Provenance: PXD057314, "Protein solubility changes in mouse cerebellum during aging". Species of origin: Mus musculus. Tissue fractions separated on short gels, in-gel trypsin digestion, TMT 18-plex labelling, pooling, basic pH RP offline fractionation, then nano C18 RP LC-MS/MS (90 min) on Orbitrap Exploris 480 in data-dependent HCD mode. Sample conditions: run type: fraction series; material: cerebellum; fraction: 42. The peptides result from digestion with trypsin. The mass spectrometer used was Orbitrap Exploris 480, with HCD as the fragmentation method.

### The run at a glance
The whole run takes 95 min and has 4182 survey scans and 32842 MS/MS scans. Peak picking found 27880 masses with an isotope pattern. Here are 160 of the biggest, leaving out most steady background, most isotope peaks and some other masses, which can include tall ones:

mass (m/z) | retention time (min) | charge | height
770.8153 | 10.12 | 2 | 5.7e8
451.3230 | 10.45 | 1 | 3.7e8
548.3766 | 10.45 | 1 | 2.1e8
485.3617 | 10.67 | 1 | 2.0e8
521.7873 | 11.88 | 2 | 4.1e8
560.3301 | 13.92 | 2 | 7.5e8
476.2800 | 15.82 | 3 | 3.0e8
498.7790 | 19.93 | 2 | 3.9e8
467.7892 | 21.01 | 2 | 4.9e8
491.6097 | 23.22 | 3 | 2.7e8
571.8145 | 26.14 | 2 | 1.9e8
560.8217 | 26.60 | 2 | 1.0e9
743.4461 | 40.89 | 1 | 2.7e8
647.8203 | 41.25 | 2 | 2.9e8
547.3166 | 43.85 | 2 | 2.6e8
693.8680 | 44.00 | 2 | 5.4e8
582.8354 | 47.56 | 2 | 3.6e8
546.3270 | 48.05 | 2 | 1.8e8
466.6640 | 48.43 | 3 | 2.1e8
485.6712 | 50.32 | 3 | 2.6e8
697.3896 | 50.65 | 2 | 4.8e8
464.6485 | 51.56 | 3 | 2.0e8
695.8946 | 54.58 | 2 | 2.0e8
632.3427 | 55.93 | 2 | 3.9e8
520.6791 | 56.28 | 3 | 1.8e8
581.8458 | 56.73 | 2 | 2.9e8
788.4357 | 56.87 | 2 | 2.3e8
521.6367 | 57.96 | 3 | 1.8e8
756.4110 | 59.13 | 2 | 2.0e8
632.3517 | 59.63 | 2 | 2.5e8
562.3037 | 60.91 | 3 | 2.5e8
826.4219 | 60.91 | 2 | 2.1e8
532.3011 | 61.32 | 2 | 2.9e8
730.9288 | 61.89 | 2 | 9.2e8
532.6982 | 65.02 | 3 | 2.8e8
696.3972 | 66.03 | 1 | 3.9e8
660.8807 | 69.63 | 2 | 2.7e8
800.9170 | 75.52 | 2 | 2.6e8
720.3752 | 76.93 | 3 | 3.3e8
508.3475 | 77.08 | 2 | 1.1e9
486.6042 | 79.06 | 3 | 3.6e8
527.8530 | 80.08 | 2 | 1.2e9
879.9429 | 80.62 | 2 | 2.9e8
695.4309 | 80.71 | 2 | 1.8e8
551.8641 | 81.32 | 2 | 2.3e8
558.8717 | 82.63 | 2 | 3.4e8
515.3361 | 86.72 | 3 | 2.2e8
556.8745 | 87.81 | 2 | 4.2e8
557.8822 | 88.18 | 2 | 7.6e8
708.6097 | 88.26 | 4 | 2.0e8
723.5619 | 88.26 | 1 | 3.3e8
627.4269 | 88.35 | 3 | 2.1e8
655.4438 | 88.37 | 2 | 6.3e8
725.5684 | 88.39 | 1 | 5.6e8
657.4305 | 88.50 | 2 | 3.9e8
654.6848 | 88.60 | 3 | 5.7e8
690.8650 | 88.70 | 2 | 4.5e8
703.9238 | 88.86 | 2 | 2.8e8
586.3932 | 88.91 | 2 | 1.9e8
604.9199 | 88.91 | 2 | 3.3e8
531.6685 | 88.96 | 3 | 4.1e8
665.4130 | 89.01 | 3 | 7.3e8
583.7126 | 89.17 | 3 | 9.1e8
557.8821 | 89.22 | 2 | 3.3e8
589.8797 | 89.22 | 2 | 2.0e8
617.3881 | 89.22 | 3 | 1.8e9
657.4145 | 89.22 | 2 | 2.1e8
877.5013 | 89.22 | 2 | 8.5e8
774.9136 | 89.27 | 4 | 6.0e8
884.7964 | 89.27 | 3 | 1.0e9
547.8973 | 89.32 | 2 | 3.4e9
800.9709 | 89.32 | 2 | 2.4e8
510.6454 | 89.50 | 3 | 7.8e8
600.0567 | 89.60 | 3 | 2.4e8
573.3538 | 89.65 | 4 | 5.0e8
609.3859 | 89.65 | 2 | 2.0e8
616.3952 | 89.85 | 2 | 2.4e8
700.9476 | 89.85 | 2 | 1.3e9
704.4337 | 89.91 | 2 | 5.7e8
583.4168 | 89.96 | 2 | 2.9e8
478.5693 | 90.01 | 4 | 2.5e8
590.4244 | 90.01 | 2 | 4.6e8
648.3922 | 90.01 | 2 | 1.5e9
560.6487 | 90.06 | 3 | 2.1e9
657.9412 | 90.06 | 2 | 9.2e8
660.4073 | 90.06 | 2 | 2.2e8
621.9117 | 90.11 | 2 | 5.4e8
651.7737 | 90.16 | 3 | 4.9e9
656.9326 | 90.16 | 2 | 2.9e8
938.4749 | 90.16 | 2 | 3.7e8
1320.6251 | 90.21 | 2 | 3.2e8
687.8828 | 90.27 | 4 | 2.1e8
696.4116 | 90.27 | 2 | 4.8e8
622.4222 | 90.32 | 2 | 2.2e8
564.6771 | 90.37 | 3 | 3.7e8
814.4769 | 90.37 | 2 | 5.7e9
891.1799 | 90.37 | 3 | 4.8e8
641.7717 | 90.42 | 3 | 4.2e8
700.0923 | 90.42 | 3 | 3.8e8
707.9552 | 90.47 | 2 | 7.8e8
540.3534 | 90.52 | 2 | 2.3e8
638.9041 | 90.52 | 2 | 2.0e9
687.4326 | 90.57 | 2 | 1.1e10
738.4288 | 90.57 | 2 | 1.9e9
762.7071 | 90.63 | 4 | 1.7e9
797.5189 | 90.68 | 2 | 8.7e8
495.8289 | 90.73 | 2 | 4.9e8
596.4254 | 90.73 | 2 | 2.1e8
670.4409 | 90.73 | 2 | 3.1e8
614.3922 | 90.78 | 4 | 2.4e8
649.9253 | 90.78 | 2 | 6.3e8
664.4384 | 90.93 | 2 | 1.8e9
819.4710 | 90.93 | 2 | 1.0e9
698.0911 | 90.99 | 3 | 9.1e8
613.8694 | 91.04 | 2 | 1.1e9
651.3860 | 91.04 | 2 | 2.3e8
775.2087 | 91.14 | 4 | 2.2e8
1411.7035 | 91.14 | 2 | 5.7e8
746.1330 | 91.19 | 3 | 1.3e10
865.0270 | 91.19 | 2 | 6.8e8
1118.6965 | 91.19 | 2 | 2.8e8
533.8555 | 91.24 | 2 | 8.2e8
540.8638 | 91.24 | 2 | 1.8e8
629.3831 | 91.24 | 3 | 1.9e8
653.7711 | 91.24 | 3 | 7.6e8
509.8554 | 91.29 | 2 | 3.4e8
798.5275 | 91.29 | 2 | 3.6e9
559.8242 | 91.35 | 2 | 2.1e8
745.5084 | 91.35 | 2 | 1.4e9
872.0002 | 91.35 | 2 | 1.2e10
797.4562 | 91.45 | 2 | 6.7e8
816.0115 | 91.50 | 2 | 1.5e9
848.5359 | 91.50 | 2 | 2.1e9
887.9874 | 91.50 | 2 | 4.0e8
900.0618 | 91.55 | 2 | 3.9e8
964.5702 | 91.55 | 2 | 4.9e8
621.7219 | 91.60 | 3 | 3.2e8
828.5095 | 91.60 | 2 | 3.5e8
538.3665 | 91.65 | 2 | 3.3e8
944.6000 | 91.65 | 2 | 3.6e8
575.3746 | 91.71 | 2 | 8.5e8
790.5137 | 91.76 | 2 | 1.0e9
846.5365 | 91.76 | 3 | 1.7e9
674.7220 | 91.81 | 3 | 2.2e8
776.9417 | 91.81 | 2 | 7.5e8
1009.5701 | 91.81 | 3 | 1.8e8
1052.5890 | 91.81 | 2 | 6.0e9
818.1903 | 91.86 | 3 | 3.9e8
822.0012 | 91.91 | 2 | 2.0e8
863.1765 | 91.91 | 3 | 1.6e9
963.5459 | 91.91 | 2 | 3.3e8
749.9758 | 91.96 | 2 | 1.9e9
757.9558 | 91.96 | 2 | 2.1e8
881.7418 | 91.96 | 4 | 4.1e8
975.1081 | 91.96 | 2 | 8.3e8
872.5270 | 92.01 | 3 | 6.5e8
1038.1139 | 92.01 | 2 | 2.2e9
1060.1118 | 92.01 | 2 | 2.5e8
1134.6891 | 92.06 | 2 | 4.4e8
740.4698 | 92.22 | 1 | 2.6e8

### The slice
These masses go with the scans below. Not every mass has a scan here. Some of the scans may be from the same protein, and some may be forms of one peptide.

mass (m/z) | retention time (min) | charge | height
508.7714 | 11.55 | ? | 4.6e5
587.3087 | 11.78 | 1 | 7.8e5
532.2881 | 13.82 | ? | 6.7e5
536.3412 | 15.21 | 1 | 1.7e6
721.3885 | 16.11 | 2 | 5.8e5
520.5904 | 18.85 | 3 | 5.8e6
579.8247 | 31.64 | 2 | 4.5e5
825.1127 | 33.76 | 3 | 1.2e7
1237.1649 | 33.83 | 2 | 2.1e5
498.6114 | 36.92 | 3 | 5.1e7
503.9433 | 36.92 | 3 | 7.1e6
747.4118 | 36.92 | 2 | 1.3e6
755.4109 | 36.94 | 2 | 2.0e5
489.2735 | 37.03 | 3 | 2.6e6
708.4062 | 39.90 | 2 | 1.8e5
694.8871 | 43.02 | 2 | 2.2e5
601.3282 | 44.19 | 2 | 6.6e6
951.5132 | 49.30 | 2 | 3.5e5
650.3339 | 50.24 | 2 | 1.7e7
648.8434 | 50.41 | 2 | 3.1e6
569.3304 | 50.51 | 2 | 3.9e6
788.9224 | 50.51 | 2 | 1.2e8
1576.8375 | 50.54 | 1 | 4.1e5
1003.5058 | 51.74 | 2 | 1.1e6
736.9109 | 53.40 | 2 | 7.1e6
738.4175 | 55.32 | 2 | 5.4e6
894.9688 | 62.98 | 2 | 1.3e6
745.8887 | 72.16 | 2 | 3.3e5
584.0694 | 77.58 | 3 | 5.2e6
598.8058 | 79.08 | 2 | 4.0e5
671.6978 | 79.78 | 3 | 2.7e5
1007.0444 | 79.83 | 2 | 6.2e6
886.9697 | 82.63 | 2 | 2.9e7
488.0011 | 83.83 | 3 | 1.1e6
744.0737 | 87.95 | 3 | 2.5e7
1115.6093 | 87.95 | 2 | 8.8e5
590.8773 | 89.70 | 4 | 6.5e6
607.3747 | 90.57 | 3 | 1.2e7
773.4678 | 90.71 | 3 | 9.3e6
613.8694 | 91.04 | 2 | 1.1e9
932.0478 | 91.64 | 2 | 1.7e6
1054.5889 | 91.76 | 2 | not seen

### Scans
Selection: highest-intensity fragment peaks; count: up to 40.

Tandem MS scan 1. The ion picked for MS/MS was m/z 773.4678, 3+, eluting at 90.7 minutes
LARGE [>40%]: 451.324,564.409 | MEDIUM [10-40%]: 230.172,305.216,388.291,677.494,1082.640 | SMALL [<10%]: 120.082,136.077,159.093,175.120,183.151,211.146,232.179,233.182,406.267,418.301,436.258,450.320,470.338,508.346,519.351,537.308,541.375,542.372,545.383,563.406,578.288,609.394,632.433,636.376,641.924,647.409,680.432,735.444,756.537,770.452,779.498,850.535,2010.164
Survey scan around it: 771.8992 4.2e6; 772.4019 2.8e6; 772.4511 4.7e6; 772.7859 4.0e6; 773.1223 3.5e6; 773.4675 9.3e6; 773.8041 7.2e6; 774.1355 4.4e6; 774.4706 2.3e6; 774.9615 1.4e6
Candidates, best first:
- [+304.2071]-MTVVWDK[+304.2071]AVATGK[+304.2071] 99%
Protein: Dihydropyrimidinase-related protein 1 (Crmp1, P97427)
Ion assignments:
  159.093 imm. W
  305.216 cleaved tag
  436.258 b1
  451.324 y1
  508.346 y2
  537.308 b2
  609.394 y3
  636.376 b3
  641.924 y7++
  680.432 y4
  735.444 b4
  770.452 b8++
  779.498 y5
  850.535 y6

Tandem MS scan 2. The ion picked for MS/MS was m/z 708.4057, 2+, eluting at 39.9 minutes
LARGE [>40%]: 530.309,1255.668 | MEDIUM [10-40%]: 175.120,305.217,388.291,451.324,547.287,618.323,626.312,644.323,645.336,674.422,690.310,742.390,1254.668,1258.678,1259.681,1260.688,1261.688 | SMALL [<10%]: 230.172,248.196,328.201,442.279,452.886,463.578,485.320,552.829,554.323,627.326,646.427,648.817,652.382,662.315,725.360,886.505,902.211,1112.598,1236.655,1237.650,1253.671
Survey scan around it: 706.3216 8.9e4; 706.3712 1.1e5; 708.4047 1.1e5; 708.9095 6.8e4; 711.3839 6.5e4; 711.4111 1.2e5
Candidates, best first:
- [+42.0106]-AQK[+304.2071]PDGGAGLR 65%
- other 35%
Protein: Melanoma-associated antigen D1 (Maged1, Q9QYH6), if the peptide is right
Ion assignments:
  175.120 y1
  305.217 cleaved tag
  328.201 y3-NH3
  530.309 y6
  627.326 y7-H2O
  645.336 y7
  646.427 a3
  674.422 b3
  725.360 y8-NH3
  742.390 y8
  886.505 b5

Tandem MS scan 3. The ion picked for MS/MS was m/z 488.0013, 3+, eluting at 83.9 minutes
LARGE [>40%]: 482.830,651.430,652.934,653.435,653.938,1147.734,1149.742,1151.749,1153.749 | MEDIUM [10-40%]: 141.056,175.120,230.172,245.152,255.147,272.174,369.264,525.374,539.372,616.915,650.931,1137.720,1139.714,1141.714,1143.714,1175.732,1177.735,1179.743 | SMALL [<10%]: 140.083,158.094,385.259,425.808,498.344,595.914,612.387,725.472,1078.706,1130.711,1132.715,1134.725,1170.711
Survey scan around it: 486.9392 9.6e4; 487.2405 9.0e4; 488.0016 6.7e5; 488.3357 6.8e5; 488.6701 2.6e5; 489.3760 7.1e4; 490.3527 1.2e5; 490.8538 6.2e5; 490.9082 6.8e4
Candidates, best first:
- [+304.2071]-K[+304.2071]LNLIPR 99%
Protein: Vacuolar protein sorting-associated protein 33B (Vps33b, P59016)
Ion assignments:
  158.094 y1-NH3
  175.120 y1
  255.147 y2-NH3
  272.174 y2
  369.264 b1++
  385.259 y3
  425.808 b2++
  482.830 b3++
  498.344 y4
  539.372 b4++
  595.914 b5++
  612.387 y5
  725.472 y6

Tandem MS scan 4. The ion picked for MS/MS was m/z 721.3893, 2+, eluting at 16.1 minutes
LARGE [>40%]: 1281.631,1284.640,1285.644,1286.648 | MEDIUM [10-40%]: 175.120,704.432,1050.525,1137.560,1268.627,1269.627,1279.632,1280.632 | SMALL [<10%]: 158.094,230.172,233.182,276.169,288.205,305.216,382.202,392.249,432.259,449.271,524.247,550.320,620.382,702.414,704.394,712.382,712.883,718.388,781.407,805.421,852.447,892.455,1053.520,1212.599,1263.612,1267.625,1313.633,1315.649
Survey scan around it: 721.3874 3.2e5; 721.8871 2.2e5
Candidates, best first:
- [+304.2071]-SGTSSGAGGSITR 99%
Protein: Nuclear receptor corepressor 2 (Ncor2, Q9WU42)
Ion assignments:
  158.094 y1-NH3
  175.120 y1
  276.169 y2
  305.216 cleaved tag
  392.249 b1
  449.271 b2
  550.320 b3
  712.382 prec-H2O++
  718.388 y8
  781.407 b6
  805.421 y9
  852.447 b7
  892.455 y10
  1050.525 y12
  1053.520 b10

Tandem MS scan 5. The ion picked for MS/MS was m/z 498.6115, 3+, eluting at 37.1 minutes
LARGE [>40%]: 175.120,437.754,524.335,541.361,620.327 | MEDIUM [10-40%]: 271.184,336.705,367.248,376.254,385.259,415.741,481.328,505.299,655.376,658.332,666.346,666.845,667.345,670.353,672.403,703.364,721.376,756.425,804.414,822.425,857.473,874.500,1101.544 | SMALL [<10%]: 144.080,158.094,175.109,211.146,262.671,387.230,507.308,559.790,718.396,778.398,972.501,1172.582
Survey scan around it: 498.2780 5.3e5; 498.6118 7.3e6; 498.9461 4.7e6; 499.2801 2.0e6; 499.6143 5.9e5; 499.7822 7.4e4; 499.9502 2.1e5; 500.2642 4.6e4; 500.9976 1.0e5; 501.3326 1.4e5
Candidates, best first:
- [+304.2071]-AEDTTMPIRR 99%
Protein: Heterochromatin protein 1-binding protein 3 (Hp1bp3, Q3TEA8)
Ion assignments:
  158.094 y1-NH3
  175.120 y1
  211.146 int(PI)
  262.671 y4-NH3++
  271.184 y4++
  336.705 y5++
  367.248 int(PIR)
  376.254 b1
  387.230 y6++
  437.754 y7++
  505.299 b2
  524.335 y4-NH3
  541.361 y4
  559.790 y9++
  620.327 b3
  655.376 y5-NH3
  672.403 y5
  703.364 b4-H2O
  721.376 b4
  756.425 y6-NH3
  804.414 b5-H2O
  822.425 b5
  857.473 y7-NH3
  874.500 y7
  972.501 y8-NH3
  1101.544 y9-NH3

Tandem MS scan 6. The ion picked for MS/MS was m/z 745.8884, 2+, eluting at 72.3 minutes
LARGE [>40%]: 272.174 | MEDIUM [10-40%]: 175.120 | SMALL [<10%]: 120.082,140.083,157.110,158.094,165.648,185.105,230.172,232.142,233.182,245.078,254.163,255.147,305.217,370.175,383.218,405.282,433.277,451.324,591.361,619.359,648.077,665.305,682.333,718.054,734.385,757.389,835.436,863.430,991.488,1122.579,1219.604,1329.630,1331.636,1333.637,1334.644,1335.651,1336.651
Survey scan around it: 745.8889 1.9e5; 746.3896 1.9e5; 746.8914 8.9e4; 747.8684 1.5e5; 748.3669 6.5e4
Candidates, best first:
- [+304.2071]-QWDEQLDPR 99%
Protein: Probable helicase with zinc finger domain (Helz, Q6DFV5)
Ion assignments:
  157.110 y1-H2O
  158.094 y1-NH3
  175.120 y1
  245.078 int(DE)
  254.163 y2-H2O
  255.147 y2-NH3
  272.174 y2
  305.217 cleaved tag
  370.175 y3-NH3
  405.282 a1
  433.277 b1
  591.361 a2
  619.359 b2
  734.385 b3
  757.389 y6
  835.436 a4
  863.430 b4
  991.488 b5
  1219.604 b7

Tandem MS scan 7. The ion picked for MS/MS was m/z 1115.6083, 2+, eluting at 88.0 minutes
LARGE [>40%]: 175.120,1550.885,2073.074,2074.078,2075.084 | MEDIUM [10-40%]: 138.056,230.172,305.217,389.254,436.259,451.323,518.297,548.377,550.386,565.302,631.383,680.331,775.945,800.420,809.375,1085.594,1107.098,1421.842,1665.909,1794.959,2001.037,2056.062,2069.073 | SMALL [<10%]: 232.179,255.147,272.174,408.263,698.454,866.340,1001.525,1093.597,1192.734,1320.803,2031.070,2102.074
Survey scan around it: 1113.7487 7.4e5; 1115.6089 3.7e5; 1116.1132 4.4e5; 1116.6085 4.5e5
Candidates, best first:
- [+304.2071]-MEDETQK[+304.2071]ELETLR 99%
Protein: Phosphatidylinositol transfer protein beta isoform (Pitpnb, Q8JZZ5)
Ion assignments:
  175.120 y1
  305.217 cleaved tag
  389.254 y3
  408.263 a1
  436.259 b1
  518.297 y4
  565.302 b2
  631.383 y5
  680.331 b3
  775.945 y10++
  800.420 b8++
  809.375 b4
  1107.098 prec-NH3++
  1192.734 y7
  1320.803 y8
  1421.842 y9
  1550.885 y10
  1665.909 y11
  1794.959 y12

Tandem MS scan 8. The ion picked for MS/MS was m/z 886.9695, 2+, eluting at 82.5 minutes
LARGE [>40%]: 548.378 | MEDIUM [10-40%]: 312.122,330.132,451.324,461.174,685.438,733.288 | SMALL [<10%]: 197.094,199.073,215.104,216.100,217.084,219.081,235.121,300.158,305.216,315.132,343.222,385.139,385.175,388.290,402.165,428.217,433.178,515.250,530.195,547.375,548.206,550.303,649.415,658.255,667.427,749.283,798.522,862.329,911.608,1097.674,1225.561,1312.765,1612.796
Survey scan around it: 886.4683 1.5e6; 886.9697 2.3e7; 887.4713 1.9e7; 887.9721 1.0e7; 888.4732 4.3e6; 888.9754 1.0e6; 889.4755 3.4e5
Candidates, best first:
- [+42.0106]-ATDMSQGELIHPK[+304.2071] 99%
Protein: Heterochromatin protein 1-binding protein 3 (Hp1bp3, Q3TEA8)
Ion assignments:
  197.094 b2-H2O
  199.073 int(TD-H2O)
  215.104 b2
  216.100 int(SQ)
  217.084 int(TD)
  219.081 int(MS)
  235.121 int(HP)
  300.158 int(GEL)
  305.216 cleaved tag
  312.122 b3-H2O
  315.132 int(QGE)
  330.132 b3
  402.165 int(SQGE)
  428.217 int(QGEL)
  433.178 a4
  451.324 y1
  461.174 b4
  530.195 b5-H2O
  548.206 b5
  548.378 y2
  658.255 b6-H2O
  667.427 y3-H2O
  685.438 y3
  733.288 b7
  798.522 y4
  862.329 b8
  911.608 y5
  1097.674 y7
  1225.561 b11
  1312.765 y9

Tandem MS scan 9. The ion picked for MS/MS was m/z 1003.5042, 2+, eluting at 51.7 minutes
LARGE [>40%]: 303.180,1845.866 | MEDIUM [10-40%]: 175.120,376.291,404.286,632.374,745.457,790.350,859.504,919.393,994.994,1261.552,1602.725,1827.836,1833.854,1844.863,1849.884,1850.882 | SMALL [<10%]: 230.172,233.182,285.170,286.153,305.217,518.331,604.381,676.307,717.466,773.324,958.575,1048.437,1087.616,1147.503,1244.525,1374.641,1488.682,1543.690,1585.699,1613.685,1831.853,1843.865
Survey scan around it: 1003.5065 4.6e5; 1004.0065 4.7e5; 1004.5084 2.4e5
Candidates, best first:
- [+304.2071]-VNNLNVEENNSGDQR 99%
Protein: Melanoma-associated antigen D1 (Maged1, Q9QYH6)
Ion assignments:
  175.120 y1
  285.170 y2-H2O
  286.153 y2-NH3
  303.180 y2
  305.217 cleaved tag
  376.291 a1
  404.286 b1
  518.331 b2
  604.381 a3
  632.374 b3
  676.307 y6
  717.466 a4
  745.457 b4
  773.324 y7-NH3
  790.350 y7
  859.504 b5
  919.393 y8
  958.575 b6
  994.994 prec-NH3++
  1048.437 y9
  1087.616 b7
  1147.503 y10
  1244.525 y11-NH3
  1261.552 y11
  1374.641 y12
  1488.682 y13
  1585.699 y14-NH3
  1602.725 y14

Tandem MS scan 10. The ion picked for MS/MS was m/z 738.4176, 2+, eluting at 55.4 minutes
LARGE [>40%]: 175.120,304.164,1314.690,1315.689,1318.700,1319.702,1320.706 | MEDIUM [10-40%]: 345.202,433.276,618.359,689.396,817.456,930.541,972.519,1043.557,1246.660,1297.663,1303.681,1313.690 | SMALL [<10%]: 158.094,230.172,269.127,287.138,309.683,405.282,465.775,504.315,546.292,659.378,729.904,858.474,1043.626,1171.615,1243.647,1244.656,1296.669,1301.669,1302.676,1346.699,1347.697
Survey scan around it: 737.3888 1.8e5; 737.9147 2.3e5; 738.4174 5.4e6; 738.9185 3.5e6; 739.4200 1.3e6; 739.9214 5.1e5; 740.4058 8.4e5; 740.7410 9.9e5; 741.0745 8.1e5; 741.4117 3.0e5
Candidates, best first:
- [+304.2071]-QANAQLLEER 99%
Protein: Mitotic spindle assembly checkpoint protein MAD1 (Mad1l1, Q9WTX8)
Ion assignments:
  158.094 y1-NH3
  175.120 y1
  287.138 y2-NH3
  304.164 y2
  405.282 a1
  433.276 b1
  504.315 b2
  546.292 y4
  618.359 b3
  659.378 y5
  689.396 b4
  729.904 prec-NH3++
  817.456 b5
  858.474 y7
  930.541 b6
  972.519 y8
  1043.557 y9
  1043.626 b7

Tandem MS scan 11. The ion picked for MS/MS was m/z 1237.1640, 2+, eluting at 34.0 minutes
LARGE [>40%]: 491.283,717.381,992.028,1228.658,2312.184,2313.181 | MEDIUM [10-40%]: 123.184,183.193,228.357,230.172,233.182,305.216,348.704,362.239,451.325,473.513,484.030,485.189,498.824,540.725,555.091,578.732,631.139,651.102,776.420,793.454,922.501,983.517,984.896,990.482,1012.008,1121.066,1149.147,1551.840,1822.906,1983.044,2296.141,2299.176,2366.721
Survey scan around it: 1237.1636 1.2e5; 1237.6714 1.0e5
Candidates, best first:
- [+304.2071]-GEPESGEK[+304.2071]EENNNK[+304.2071] 99%
Protein: Heterochromatin protein 1-binding protein 3 (Hp1bp3, Q3TEA8)
Ion assignments:
  305.216 cleaved tag
  362.239 b1
  451.325 y1
  491.283 b2
  717.381 b4
  776.420 b9++
  793.454 y4
  922.501 y5
  983.517 y12-NH3++
  990.482 b7
  992.028 y12++
  1012.008 b13++
  1228.658 prec-NH3++
  1551.840 b9
  1983.044 y12

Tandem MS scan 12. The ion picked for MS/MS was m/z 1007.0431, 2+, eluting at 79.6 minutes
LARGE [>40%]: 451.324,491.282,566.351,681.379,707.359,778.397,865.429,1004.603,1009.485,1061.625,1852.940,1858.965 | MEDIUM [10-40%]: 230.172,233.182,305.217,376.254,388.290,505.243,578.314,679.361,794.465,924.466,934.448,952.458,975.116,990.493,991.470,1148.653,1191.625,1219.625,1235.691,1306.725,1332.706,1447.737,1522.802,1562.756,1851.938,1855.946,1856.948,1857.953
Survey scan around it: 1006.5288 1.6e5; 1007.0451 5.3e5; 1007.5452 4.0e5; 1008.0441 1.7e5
Candidates, best first:
- [+304.2071]-ADSEASSGPLLDDK[+304.2071] 99%
Protein: SLIT-ROBO Rho GTPase-activating protein 3 (Srgap3, Q812A2)
Ion assignments:
  305.217 cleaved tag
  376.254 b1
  451.324 y1
  491.282 b2
  566.351 y2
  578.314 b3
  679.361 a4
  681.379 y3
  707.359 b4
  778.397 b5
  794.465 y4
  865.429 b6
  924.466 a7
  934.448 b7-H2O
  952.458 b7
  991.470 b8-H2O
  1004.603 y6
  1009.485 b8
  1061.625 y7
  1148.653 y8
  1191.625 a10
  1219.625 b10
  1235.691 y9
  1306.725 y10
  1332.706 b11
  1447.737 b12
  1522.802 y12
  1562.756 b13

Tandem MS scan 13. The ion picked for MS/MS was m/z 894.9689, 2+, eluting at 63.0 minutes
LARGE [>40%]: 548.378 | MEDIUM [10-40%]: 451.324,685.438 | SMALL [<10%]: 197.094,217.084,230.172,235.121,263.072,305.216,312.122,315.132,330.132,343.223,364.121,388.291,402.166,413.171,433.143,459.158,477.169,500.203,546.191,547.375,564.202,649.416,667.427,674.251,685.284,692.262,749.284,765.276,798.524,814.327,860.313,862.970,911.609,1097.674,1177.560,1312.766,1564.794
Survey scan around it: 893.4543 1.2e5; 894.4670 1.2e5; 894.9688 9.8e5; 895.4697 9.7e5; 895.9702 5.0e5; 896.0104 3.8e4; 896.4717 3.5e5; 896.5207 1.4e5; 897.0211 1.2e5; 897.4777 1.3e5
Relative to scan 8, the neutral mass is about 16.00 Da heavier. Recurring here: that scan's b3, y1, y2, y3, y4, y5, y7 and y9. Moved by the same mass: that scan's b4 to 477.169, b5 to 564.202, b7 to 749.284.
Candidates, best first:
- [+42.0106]-ATDM[+15.9949]SQGELIHPK[+304.2071] 99%
Protein: Heterochromatin protein 1-binding protein 3 (Hp1bp3, Q3TEA8)
Ion assignments:
  197.094 b2-H2O
  217.084 int(TD)
  235.121 int(HP)
  263.072 int(DM[+15.9949])
  305.216 cleaved tag
  312.122 b3-H2O
  315.132 int(QGE)
  330.132 b3
  364.121 int(TDM[+15.9949])
  402.166 int(SQGE)
  413.171 b4-CH4SO
  451.324 y1
  459.158 b4-H2O
  477.169 b4
  500.203 b5-CH4SO
  546.191 b5-H2O
  548.378 y2
  564.202 b5
  667.427 y3-H2O
  674.251 b6-H2O
  685.284 b7-CH4SO
  685.438 y3
  692.262 b6
  749.284 b7
  798.524 y4
  814.327 b8-CH4SO
  860.313 b8-H2O
  862.970 prec-CH4SO++
  911.609 y5
  1097.674 y7
  1177.560 b11-CH4SO
  1312.766 y9

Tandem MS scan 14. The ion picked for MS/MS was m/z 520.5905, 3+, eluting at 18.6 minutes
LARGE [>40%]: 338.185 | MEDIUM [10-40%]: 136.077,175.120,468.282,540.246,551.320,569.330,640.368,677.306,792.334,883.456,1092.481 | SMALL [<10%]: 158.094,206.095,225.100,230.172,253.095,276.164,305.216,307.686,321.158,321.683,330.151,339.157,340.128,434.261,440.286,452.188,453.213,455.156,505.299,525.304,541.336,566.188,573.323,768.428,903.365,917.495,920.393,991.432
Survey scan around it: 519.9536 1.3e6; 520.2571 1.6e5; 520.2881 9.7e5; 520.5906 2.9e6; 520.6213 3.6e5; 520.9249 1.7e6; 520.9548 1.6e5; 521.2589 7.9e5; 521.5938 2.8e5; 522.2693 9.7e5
Candidates, best first:
- [+304.2071]-YTAQDHSDYR 99%
Protein: Rho guanine nucleotide exchange factor 9 (Arhgef9, Q3UTH8)
Ion assignments:
  136.077 imm. Y
  158.094 y1-NH3
  175.120 y1
  225.100 int(HS)
  253.095 int(DH)
  305.216 cleaved tag
  321.158 y2-NH3
  330.151 y5-H2O++
  338.185 y2
  339.157 y5++
  340.128 int(DHS)
  440.286 a1
  452.188 y7-NH3++
  453.213 y3
  455.156 int(DHSD)
  468.282 b1
  540.246 y4
  541.336 a2
  551.320 b2-H2O
  569.330 b2
  640.368 b3
  677.306 y5
  768.428 b4
  792.334 y6
  883.456 b5
  903.365 y7-NH3
  920.393 y7
  991.432 y8
  1092.481 y9

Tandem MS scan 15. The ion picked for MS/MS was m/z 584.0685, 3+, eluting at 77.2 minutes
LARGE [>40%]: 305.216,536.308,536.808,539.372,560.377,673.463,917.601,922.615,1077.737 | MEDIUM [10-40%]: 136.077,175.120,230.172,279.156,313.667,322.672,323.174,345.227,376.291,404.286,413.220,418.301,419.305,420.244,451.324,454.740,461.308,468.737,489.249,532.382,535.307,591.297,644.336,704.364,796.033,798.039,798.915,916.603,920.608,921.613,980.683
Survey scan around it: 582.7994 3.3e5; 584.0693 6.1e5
Candidates, best first:
- [+304.2071]-VGVIPPK[+304.2071]K[+304.2071] 99%
Protein: Ubiquitin carboxyl-terminal hydrolase 12 (Usp12, Q9D9M2) (or a close relative)
Ion assignments:
  305.216 cleaved tag
  376.291 a1
  404.286 b1
  451.324 y1
  461.308 b2
  532.382 a3
  539.372 y4++
  560.377 b3
  673.463 b4
  980.683 y3
  1077.737 y4

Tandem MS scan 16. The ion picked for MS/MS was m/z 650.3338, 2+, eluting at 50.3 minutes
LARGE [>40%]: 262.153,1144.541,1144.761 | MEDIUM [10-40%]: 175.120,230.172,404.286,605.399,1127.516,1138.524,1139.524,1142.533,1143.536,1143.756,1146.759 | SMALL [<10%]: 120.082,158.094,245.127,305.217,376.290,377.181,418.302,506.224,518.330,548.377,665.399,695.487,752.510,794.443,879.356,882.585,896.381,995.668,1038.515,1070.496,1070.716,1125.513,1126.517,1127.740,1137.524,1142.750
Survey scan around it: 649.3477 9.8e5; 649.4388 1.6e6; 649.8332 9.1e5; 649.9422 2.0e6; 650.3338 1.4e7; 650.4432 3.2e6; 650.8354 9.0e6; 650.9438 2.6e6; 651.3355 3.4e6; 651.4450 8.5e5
Candidates, best first:
- [+304.2071]-VNFEEDSR 99%
Protein: Protein transport protein Sec31A (Sec31a, Q3UPL0)
Ion assignments:
  120.082 imm. F
  158.094 y1-NH3
  175.120 y1
  245.127 y2-NH3
  262.153 y2
  305.217 cleaved tag
  376.290 a1
  377.181 y3
  404.286 b1
  506.224 y4
  518.330 b2
  665.399 b3
  794.443 b4
  879.356 y7-NH3
  896.381 y7
  1038.515 b6

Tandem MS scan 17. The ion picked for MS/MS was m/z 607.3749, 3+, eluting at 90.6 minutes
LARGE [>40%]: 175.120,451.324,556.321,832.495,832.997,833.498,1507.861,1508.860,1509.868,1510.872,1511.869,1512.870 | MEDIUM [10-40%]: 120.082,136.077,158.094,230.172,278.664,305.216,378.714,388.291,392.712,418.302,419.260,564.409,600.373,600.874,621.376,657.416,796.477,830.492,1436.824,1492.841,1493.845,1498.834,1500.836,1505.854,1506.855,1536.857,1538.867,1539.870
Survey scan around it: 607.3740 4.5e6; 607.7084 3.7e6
Candidates, best first:
- [+304.2071]-GK[+304.2071]YLELLGYR 60%
- other 40%
Protein: Protein transport protein Sec31A (Sec31a, Q3UPL0), if the peptide is right
Ion assignments:
  136.077 imm. Y
  158.094 y1-NH3
  175.120 y1
  305.216 cleaved tag
  600.373 b5++
  621.376 y5

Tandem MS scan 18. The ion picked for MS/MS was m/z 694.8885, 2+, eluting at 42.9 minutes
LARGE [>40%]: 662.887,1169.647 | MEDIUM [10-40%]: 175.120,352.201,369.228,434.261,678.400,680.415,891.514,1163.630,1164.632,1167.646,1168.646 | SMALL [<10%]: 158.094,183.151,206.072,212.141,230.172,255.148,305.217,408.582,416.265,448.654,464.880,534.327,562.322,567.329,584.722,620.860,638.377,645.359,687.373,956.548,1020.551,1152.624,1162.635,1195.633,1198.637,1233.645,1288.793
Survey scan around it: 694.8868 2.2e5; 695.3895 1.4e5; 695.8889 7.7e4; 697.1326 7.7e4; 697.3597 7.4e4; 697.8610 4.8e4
Candidates, best first:
- [+304.2071]-EQM[+15.9949]PLTPPR 99%
Protein: cGMP-specific 3',5'-cyclic phosphodiesterase (Pde5a, Q8CG03)
Ion assignments:
  158.094 y1-NH3
  175.120 y1
  255.148 y2-NH3
  305.217 cleaved tag
  352.201 y3-NH3
  369.228 y3
  434.261 b1
  534.327 a2
  562.322 b2
  645.359 b3-CH4SO
  662.887 prec-CH4SO++
  680.415 y6
  891.514 y8-CH4SO
  956.548 b6-CH4SO
  1020.551 b6

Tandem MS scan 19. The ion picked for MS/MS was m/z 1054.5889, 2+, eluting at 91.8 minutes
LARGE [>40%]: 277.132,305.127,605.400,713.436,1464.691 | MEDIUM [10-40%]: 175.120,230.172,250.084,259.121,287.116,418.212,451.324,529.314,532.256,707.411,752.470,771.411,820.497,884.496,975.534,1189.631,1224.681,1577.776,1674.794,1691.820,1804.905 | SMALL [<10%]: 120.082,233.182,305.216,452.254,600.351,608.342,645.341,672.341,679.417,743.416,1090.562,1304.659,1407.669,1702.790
Candidates, best first:
- [+304.2071]-HGSANINDRSMLGK[+304.2071] 90%
Protein: phospholipase D (Pld1, F6WKY8)
Ion assignments:
  305.216 cleaved tag
  451.324 y1
  743.416 a5
  752.470 y4
  771.411 b5
  884.496 b6
  1224.681 y8

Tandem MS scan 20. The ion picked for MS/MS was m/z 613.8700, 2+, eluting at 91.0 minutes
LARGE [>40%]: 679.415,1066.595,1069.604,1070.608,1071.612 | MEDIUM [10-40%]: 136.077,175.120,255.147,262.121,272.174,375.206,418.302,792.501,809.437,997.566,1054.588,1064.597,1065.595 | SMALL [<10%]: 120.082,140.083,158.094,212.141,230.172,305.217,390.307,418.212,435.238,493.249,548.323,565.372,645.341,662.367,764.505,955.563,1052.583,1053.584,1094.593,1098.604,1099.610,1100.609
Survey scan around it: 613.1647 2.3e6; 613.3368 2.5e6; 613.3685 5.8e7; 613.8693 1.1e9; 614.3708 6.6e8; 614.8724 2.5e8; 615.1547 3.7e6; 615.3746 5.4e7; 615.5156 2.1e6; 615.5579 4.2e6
Candidates, best first:
- [+304.2071]-IFNLYPR 99%
Protein: Dihydropyrimidinase-related protein 1 (Crmp1, P97427) (or a close relative)
Ion assignments:
  120.082 imm. F
  136.077 imm. Y
  158.094 y1-NH3
  175.120 y1
  255.147 y2-NH3
  272.174 y2
  305.217 cleaved tag
  375.206 int(FNL)
  390.307 a1
  418.212 y3-NH3
  418.302 b1
  435.238 y3
  548.323 y4
  565.372 b2
  645.341 y5-NH3
  662.367 y5
  679.415 b3
  764.505 a4
  792.501 b4
  809.437 y6
  955.563 b5

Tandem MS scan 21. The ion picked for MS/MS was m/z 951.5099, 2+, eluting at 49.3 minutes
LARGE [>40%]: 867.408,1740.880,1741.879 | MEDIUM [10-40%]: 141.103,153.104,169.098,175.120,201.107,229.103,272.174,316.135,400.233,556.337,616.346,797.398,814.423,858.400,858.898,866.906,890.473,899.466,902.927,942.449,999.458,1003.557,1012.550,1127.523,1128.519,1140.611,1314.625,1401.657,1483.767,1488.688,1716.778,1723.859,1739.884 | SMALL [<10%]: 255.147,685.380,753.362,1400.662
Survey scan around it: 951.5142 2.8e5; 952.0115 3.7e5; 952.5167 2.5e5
Candidates, best first:
- [+304.2071]-NSQQQLGPEVSASPR 99%
Protein: Frmpd3 (Frmpd3, A0A3G0YW97)
Ion assignments:
  175.120 y1
  255.147 y2-NH3
  272.174 y2
  616.346 y6
  890.473 b5
  899.466 y9
  1003.557 b6
  1012.550 y10
  1140.611 y11
  1483.767 y14

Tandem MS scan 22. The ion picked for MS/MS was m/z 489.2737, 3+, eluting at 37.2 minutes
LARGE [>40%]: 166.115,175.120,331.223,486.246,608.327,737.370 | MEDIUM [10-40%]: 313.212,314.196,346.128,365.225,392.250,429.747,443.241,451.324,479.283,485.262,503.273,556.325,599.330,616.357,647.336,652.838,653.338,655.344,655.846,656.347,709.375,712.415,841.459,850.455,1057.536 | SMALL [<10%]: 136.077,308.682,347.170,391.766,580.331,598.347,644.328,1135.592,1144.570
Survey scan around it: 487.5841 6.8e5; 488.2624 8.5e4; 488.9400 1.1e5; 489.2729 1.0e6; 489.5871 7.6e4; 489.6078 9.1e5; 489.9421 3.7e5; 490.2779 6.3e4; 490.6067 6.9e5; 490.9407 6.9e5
Candidates, best first:
- [+304.2071]-SSEELLGDRR 99%
Protein: MKIAA0218 protein (Tatdn2, Q571H2)
Ion assignments:
  166.115 y2++
  175.120 y1
  308.682 y5++
  313.212 y2-H2O
  314.196 y2-NH3
  331.223 y2
  346.128 int(SEE)
  365.225 y6++
  392.250 b1
  429.747 y7++
  479.283 b2
  485.262 y4-H2O
  486.246 y4-NH3
  503.273 y4
  580.331 a3
  598.347 y5-H2O
  599.330 y5-NH3
  608.327 b3
  616.357 y5
  709.375 a4
  712.415 y6-NH3
  737.370 b4
  841.459 y7-NH3
  850.455 b5
  1057.536 y9-NH3
  1135.592 b8

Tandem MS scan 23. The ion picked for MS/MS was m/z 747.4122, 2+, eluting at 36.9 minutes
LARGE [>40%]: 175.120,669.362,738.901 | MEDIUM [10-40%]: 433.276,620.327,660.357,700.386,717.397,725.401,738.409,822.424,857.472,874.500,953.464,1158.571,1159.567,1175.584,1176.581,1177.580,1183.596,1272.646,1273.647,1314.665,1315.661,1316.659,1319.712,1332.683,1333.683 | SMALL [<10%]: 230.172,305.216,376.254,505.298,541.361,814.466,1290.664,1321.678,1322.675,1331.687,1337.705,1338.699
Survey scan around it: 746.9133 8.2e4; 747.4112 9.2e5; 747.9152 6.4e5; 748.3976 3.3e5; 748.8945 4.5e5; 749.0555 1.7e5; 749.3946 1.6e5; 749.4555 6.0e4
Same neutral mass as scan 5, in a different charge state and at about the same time. The peaks in common include scan 5's b1, b2, b3, b5, y1, y4 and y7.
Candidates, best first:
- [+304.2071]-AEDTTMPIRR 99%
Protein: Heterochromatin protein 1-binding protein 3 (Hp1bp3, Q3TEA8)
Ion assignments:
  175.120 y1
  305.216 cleaved tag
  376.254 b1
  505.298 b2
  541.361 y4
  620.327 b3
  660.357 b9++
  738.409 prec-H2O++
  738.901 prec-NH3++
  822.424 b5
  857.472 y7-NH3
  874.500 y7
  953.464 b6
  1319.712 b9

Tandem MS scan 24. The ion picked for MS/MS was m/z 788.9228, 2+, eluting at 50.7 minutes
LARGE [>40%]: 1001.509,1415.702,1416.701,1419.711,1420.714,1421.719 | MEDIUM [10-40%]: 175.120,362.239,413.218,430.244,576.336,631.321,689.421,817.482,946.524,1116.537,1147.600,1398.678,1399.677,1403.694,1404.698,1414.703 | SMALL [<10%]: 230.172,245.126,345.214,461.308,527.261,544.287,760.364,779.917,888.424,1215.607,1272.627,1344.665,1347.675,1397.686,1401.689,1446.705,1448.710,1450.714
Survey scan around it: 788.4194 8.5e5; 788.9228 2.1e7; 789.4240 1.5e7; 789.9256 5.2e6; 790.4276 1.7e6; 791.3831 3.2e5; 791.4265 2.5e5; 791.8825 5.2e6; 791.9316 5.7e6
Candidates, best first:
- [+304.2071]-GVDLQESNPASR 99%
Protein: Ras-related protein Rab-5C (Rab5c, P35278)
Ion assignments:
  175.120 y1
  245.126 y2-NH3
  362.239 b1
  413.218 y4-NH3
  430.244 y4
  461.308 b2
  527.261 y5-NH3
  544.287 y5
  576.336 b3
  631.321 y6
  689.421 b4
  760.364 y7
  779.917 prec-H2O++
  817.482 b5
  888.424 y8
  946.524 b6
  1001.509 y9
  1116.537 y10
  1147.600 b8
  1215.607 y11

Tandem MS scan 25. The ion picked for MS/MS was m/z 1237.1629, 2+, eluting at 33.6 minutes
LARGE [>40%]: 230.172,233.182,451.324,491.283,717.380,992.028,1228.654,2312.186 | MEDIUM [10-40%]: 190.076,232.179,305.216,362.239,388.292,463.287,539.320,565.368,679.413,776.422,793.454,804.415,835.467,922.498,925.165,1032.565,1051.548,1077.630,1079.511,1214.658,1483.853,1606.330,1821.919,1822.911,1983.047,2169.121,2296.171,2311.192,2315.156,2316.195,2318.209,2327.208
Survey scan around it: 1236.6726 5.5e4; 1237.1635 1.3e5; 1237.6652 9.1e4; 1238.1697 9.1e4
The same precursor as scan 11 and at about the same time. Recurring here: that scan's b2, b4, b9++, y1, y4, y5, y12 and y12++.
Candidates, best first:
- [+304.2071]-GEPESGEK[+304.2071]EENNNK[+304.2071] 99%
Protein: Heterochromatin protein 1-binding protein 3 (Hp1bp3, Q3TEA8)
Ion assignments:
  305.216 cleaved tag
  362.239 b1
  451.324 y1
  463.287 a2
  491.283 b2
  565.368 y2
  679.413 y3
  717.380 b4
  776.422 b9++
  793.454 y4
  804.415 b5
  835.467 y9++
  922.498 y5
  992.028 y12++
  1051.548 y6
  1228.654 prec-NH3++
  1483.853 y7
  1983.047 y12

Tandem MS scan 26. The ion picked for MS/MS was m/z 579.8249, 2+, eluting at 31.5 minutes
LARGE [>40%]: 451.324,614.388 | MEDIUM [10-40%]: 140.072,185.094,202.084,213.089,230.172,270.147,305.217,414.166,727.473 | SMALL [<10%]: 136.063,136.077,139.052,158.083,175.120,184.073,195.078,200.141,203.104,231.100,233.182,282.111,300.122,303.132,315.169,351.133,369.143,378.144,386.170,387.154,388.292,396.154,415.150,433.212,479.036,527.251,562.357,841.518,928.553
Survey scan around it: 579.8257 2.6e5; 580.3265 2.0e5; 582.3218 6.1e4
Candidates, best first:
- [+42.0106]-STSNLYK[+304.2071] 40%
- [+42.0106]-STSLNYK[+304.2071] 35%
- other 25%
The peaks leave doubt about the order of one residue pair.
Ion assignments for the leading candidate:
  136.077 imm. Y
  184.073 int(SN-H2O)
  202.084 int(SN)
  203.104 a2
  213.089 b2-H2O
  231.100 b2
  300.122 b3-H2O
  303.132 int(TSN)
  305.217 cleaved tag
  315.169 int(SNL)
  414.166 b4-H2O
  415.150 b4-NH3
  451.324 y1
  527.251 b5-H2O
  614.388 y2
  727.473 y3
  841.518 y4
  928.553 y5

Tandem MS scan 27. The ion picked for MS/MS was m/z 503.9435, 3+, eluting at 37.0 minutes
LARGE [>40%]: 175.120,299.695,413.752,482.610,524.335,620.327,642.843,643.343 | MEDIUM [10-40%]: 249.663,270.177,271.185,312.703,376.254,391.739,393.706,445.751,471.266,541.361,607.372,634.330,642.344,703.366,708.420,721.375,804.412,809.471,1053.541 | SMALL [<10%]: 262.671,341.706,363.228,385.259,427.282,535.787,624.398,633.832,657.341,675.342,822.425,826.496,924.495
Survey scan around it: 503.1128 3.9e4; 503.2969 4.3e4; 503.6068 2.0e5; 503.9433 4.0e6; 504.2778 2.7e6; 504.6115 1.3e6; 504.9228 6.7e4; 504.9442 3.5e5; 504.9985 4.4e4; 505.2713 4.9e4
Relative to scan 5, the neutral mass is about 16.00 Da heavier. Shared peaks include scan 5's b1, b3, b4, b5, y1, y4 and y4++. Shifted by that mass, divided by the ion's charge: that scan's y7++ to 445.751.
Candidates, best first:
- [+304.2071]-AEDTTM[+15.9949]PIRR 99%
Protein: Heterochromatin protein 1-binding protein 3 (Hp1bp3, Q3TEA8)
Ion assignments:
  175.120 y1
  262.671 y4-NH3++
  271.185 y4++
  376.254 b1
  413.752 y7-CH4SO++
  427.282 y3-NH3
  445.751 y7++
  482.610 prec-CH4SO+++
  524.335 y4-NH3
  541.361 y4
  620.327 b3
  624.398 y5-CH4SO
  703.366 b4-H2O
  721.375 b4
  804.412 b5-H2O
  822.425 b5
  826.496 y7-CH4SO

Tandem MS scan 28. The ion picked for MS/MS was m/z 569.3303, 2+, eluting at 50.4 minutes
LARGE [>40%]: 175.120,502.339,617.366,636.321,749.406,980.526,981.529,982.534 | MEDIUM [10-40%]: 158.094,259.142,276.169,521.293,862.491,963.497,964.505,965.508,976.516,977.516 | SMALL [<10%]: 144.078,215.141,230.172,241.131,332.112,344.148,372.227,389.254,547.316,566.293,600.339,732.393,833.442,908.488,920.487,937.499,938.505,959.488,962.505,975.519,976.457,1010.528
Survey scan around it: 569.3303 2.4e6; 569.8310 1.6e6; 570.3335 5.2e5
Candidates, best first:
- [+304.2071]-TDDLITR 99%
Protein: CCR4-NOT transcription complex subunit 1 (Cnot1, Q6ZQ08)
Ion assignments:
  158.094 y1-NH3
  175.120 y1
  215.141 int(IT)
  259.142 y2-NH3
  276.169 y2
  344.148 int(DDL)
  372.227 y3-NH3
  389.254 y3
  502.339 y4
  521.293 b2
  600.339 y5-NH3
  617.366 y5
  636.321 b3
  732.393 y6
  749.406 b4
  862.491 b5

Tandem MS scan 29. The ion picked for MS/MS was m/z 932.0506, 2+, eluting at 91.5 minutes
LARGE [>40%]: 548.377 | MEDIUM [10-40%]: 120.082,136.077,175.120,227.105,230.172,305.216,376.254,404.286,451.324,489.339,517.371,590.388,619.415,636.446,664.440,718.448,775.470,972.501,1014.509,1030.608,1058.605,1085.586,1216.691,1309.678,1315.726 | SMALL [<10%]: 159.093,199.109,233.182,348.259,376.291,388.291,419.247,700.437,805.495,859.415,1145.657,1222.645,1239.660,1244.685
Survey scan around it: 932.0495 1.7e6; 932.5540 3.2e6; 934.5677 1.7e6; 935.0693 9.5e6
Candidates, best first:
- [+304.2071]-ALTQGPWWAPK[+304.2071] 99%
Protein: 1-phosphatidylinositol 4,5-bisphosphate phosphodiesterase delta-1 (Plcd1, Q8R3B1)
Ion assignments:
  159.093 imm. W
  305.216 cleaved tag
  348.259 a1
  376.254 b1
  451.324 y1
  489.339 b2
  548.377 y2
  590.388 b3
  619.415 y3
  700.437 b4-H2O
  718.448 b4
  775.470 b5
  805.495 y4
  1030.608 a7
  1058.605 b7
  1145.657 y7
  1216.691 a8
  1244.685 b8
  1315.726 b9

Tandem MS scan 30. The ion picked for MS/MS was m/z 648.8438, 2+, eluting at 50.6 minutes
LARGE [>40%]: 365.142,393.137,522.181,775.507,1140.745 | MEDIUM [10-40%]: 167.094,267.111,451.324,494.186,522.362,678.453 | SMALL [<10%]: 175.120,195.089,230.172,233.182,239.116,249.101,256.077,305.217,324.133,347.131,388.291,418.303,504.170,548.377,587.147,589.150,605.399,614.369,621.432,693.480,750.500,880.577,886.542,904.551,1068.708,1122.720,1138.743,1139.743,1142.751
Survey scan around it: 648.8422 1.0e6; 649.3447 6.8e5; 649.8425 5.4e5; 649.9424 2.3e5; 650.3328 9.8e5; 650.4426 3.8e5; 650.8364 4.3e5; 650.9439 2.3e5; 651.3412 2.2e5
Candidates, best first:
- [+42.0106]-M[+15.9949]VEEEVAK[+304.2071] 90%
Protein: Doublesex- and mab-3-related transcription factor C1 (Dmrtc1, Q9D9R7)
Ion assignments:
  305.217 cleaved tag
  451.324 y1
  522.362 y2
  621.432 y3

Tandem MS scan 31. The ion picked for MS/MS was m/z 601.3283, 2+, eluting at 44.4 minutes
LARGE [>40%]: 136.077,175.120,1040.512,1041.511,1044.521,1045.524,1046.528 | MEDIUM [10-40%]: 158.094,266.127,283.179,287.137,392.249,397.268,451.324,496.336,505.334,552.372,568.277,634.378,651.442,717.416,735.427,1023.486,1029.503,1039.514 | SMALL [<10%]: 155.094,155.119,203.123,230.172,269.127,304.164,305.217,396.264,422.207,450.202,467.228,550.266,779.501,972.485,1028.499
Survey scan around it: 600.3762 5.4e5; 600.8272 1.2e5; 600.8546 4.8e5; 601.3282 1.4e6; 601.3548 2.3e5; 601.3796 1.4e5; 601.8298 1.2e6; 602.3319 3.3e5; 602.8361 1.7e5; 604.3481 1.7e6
Candidates, best first:
- [+304.2071]-SLETYER 99%
Protein: Vacuolar protein sorting-associated protein 72 homolog (Vps72, Q62481)
Ion assignments:
  136.077 imm. Y
  158.094 y1-NH3
  175.120 y1
  287.137 y2-NH3
  304.164 y2
  305.217 cleaved tag
  392.249 b1
  450.202 y3-NH3
  467.228 y3
  505.334 b2
  550.266 y4-H2O
  568.277 y4
  634.378 b3
  717.416 b4-H2O
  735.427 b4

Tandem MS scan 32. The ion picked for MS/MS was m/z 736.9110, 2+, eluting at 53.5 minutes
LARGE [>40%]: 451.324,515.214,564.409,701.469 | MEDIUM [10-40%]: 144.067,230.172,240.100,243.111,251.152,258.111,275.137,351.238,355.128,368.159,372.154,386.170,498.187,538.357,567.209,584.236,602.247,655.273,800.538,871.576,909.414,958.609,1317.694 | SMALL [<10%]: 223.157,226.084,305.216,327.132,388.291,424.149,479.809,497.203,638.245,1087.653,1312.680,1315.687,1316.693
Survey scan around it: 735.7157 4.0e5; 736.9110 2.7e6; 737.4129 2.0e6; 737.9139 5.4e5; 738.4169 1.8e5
Candidates, best first:
- [+42.0106]-TNQESAVHLK[+304.2071] 99%
Protein: Isoform 1 of Cytosolic 5'-nucleotidase 3A (Nt5c3a, Q9D020-1)
Ion assignments:
  144.067 b1
  223.157 int(HL-CO)
  240.100 b2-H2O
  243.111 int(NQ)
  251.152 int(HL)
  258.111 b2
  305.216 cleaved tag
  368.159 b3-H2O
  372.154 int(NQE)
  386.170 b3
  451.324 y1
  479.809 y6++
  497.203 b4-H2O
  498.187 b4-NH3
  515.214 b4
  564.409 y2
  584.236 b5-H2O
  602.247 b5
  655.273 b6-H2O
  701.469 y3
  800.538 y4
  871.576 y5
  909.414 b8
  958.609 y6
  1087.653 y7

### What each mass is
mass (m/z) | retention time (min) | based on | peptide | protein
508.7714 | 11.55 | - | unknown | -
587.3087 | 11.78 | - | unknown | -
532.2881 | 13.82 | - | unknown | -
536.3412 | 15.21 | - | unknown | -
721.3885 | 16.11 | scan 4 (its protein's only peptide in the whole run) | [+304.2071]-SGTSSGAGGSITR | Ncor2 (rests on one peptide)
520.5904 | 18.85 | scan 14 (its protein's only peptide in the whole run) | [+304.2071]-YTAQDHSDYR | Arhgef9 (rests on one peptide)
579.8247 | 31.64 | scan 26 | [+42.0106]-STSNLYK[+304.2071] (only a guess) | -
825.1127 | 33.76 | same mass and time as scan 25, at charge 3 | [+304.2071]-GEPESGEK[+304.2071]EENNNK[+304.2071] | Hp1bp3
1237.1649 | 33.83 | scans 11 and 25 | [+304.2071]-GEPESGEK[+304.2071]EENNNK[+304.2071] | Hp1bp3
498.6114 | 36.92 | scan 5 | [+304.2071]-AEDTTMPIRR | Hp1bp3
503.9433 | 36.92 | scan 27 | [+304.2071]-AEDTTM[+15.9949]PIRR | Hp1bp3
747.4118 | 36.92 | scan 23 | [+304.2071]-AEDTTMPIRR | Hp1bp3
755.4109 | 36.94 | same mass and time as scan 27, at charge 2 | [+304.2071]-AEDTTM[+15.9949]PIRR | Hp1bp3
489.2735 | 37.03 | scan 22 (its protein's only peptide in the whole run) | [+304.2071]-SSEELLGDRR | Tatdn2 (rests on one peptide)
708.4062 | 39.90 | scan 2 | [+42.0106]-AQK[+304.2071]PDGGAGLR (uncertain) | Maged1, if the peptide is right
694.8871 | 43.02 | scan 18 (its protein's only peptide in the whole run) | [+304.2071]-EQM[+15.9949]PLTPPR | Pde5a (rests on one peptide)
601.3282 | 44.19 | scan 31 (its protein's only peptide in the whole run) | [+304.2071]-SLETYER | Vps72 (rests on one peptide)
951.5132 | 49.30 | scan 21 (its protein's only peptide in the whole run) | [+304.2071]-NSQQQLGPEVSASPR | Frmpd3 (rests on one peptide)
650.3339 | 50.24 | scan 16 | [+304.2071]-VNFEEDSR | Sec31a
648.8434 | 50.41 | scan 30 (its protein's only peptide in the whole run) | [+42.0106]-M[+15.9949]VEEEVAK[+304.2071] | Dmrtc1 (rests on one peptide)
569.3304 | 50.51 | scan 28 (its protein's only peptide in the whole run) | [+304.2071]-TDDLITR | Cnot1 (rests on one peptide)
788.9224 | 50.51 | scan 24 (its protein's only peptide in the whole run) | [+304.2071]-GVDLQESNPASR | Rab5c (rests on one peptide)
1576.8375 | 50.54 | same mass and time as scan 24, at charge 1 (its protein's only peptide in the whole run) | [+304.2071]-GVDLQESNPASR | Rab5c (rests on one peptide)
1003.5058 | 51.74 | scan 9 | [+304.2071]-VNNLNVEENNSGDQR | Maged1
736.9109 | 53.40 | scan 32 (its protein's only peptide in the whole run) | [+42.0106]-TNQESAVHLK[+304.2071] | Nt5c3a (rests on one peptide)
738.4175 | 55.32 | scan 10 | [+304.2071]-QANAQLLEER | Mad1l1
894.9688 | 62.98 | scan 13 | [+42.0106]-ATDM[+15.9949]SQGELIHPK[+304.2071] | Hp1bp3
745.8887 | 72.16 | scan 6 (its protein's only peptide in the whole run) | [+304.2071]-QWDEQLDPR | Helz (rests on one peptide)
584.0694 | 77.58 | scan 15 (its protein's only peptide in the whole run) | [+304.2071]-VGVIPPK[+304.2071]K[+304.2071] | Usp12 (or a close relative) (rests on one peptide)
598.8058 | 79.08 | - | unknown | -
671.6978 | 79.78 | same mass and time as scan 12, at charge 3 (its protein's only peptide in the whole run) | [+304.2071]-ADSEASSGPLLDDK[+304.2071] | Srgap3 (rests on one peptide)
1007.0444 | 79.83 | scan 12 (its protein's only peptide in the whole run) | [+304.2071]-ADSEASSGPLLDDK[+304.2071] | Srgap3 (rests on one peptide)
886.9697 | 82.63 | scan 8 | [+42.0106]-ATDMSQGELIHPK[+304.2071] | Hp1bp3
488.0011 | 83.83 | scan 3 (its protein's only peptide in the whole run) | [+304.2071]-K[+304.2071]LNLIPR | Vps33b (rests on one peptide)
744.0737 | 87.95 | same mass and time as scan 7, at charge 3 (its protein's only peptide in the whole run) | [+304.2071]-MEDETQK[+304.2071]ELETLR | Pitpnb (rests on one peptide)
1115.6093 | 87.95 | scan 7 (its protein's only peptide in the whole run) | [+304.2071]-MEDETQK[+304.2071]ELETLR | Pitpnb (rests on one peptide)
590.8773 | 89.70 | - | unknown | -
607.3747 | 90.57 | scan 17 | [+304.2071]-GK[+304.2071]YLELLGYR (uncertain) | Sec31a, if the peptide is right
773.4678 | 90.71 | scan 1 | [+304.2071]-MTVVWDK[+304.2071]AVATGK[+304.2071] | Crmp1
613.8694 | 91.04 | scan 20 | [+304.2071]-IFNLYPR | Crmp1 (or a close relative)
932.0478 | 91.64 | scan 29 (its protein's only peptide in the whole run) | [+304.2071]-ALTQGPWWAPK[+304.2071] | Plcd1 (rests on one peptide)
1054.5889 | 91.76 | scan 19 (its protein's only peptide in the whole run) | [+304.2071]-HGSANINDRSMLGK[+304.2071] | Pld1 (rests on one peptide)

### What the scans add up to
- Scans 1 and 20: 2 peptides of Dihydropyrimidinase-related protein 1 (Crmp1, P97427). These scans cover residues 362-374 and 391-397 of its 572 residues. 1 of the peptides could also come from a close relative.
- Scans 5, 8, 11, 13, 23, 25 and 27: 3 peptides of Heterochromatin protein 1-binding protein 3 (Hp1bp3, Q3TEA8). These scans cover residues 2-14, 34-43 and 98-111 of its 554 residues.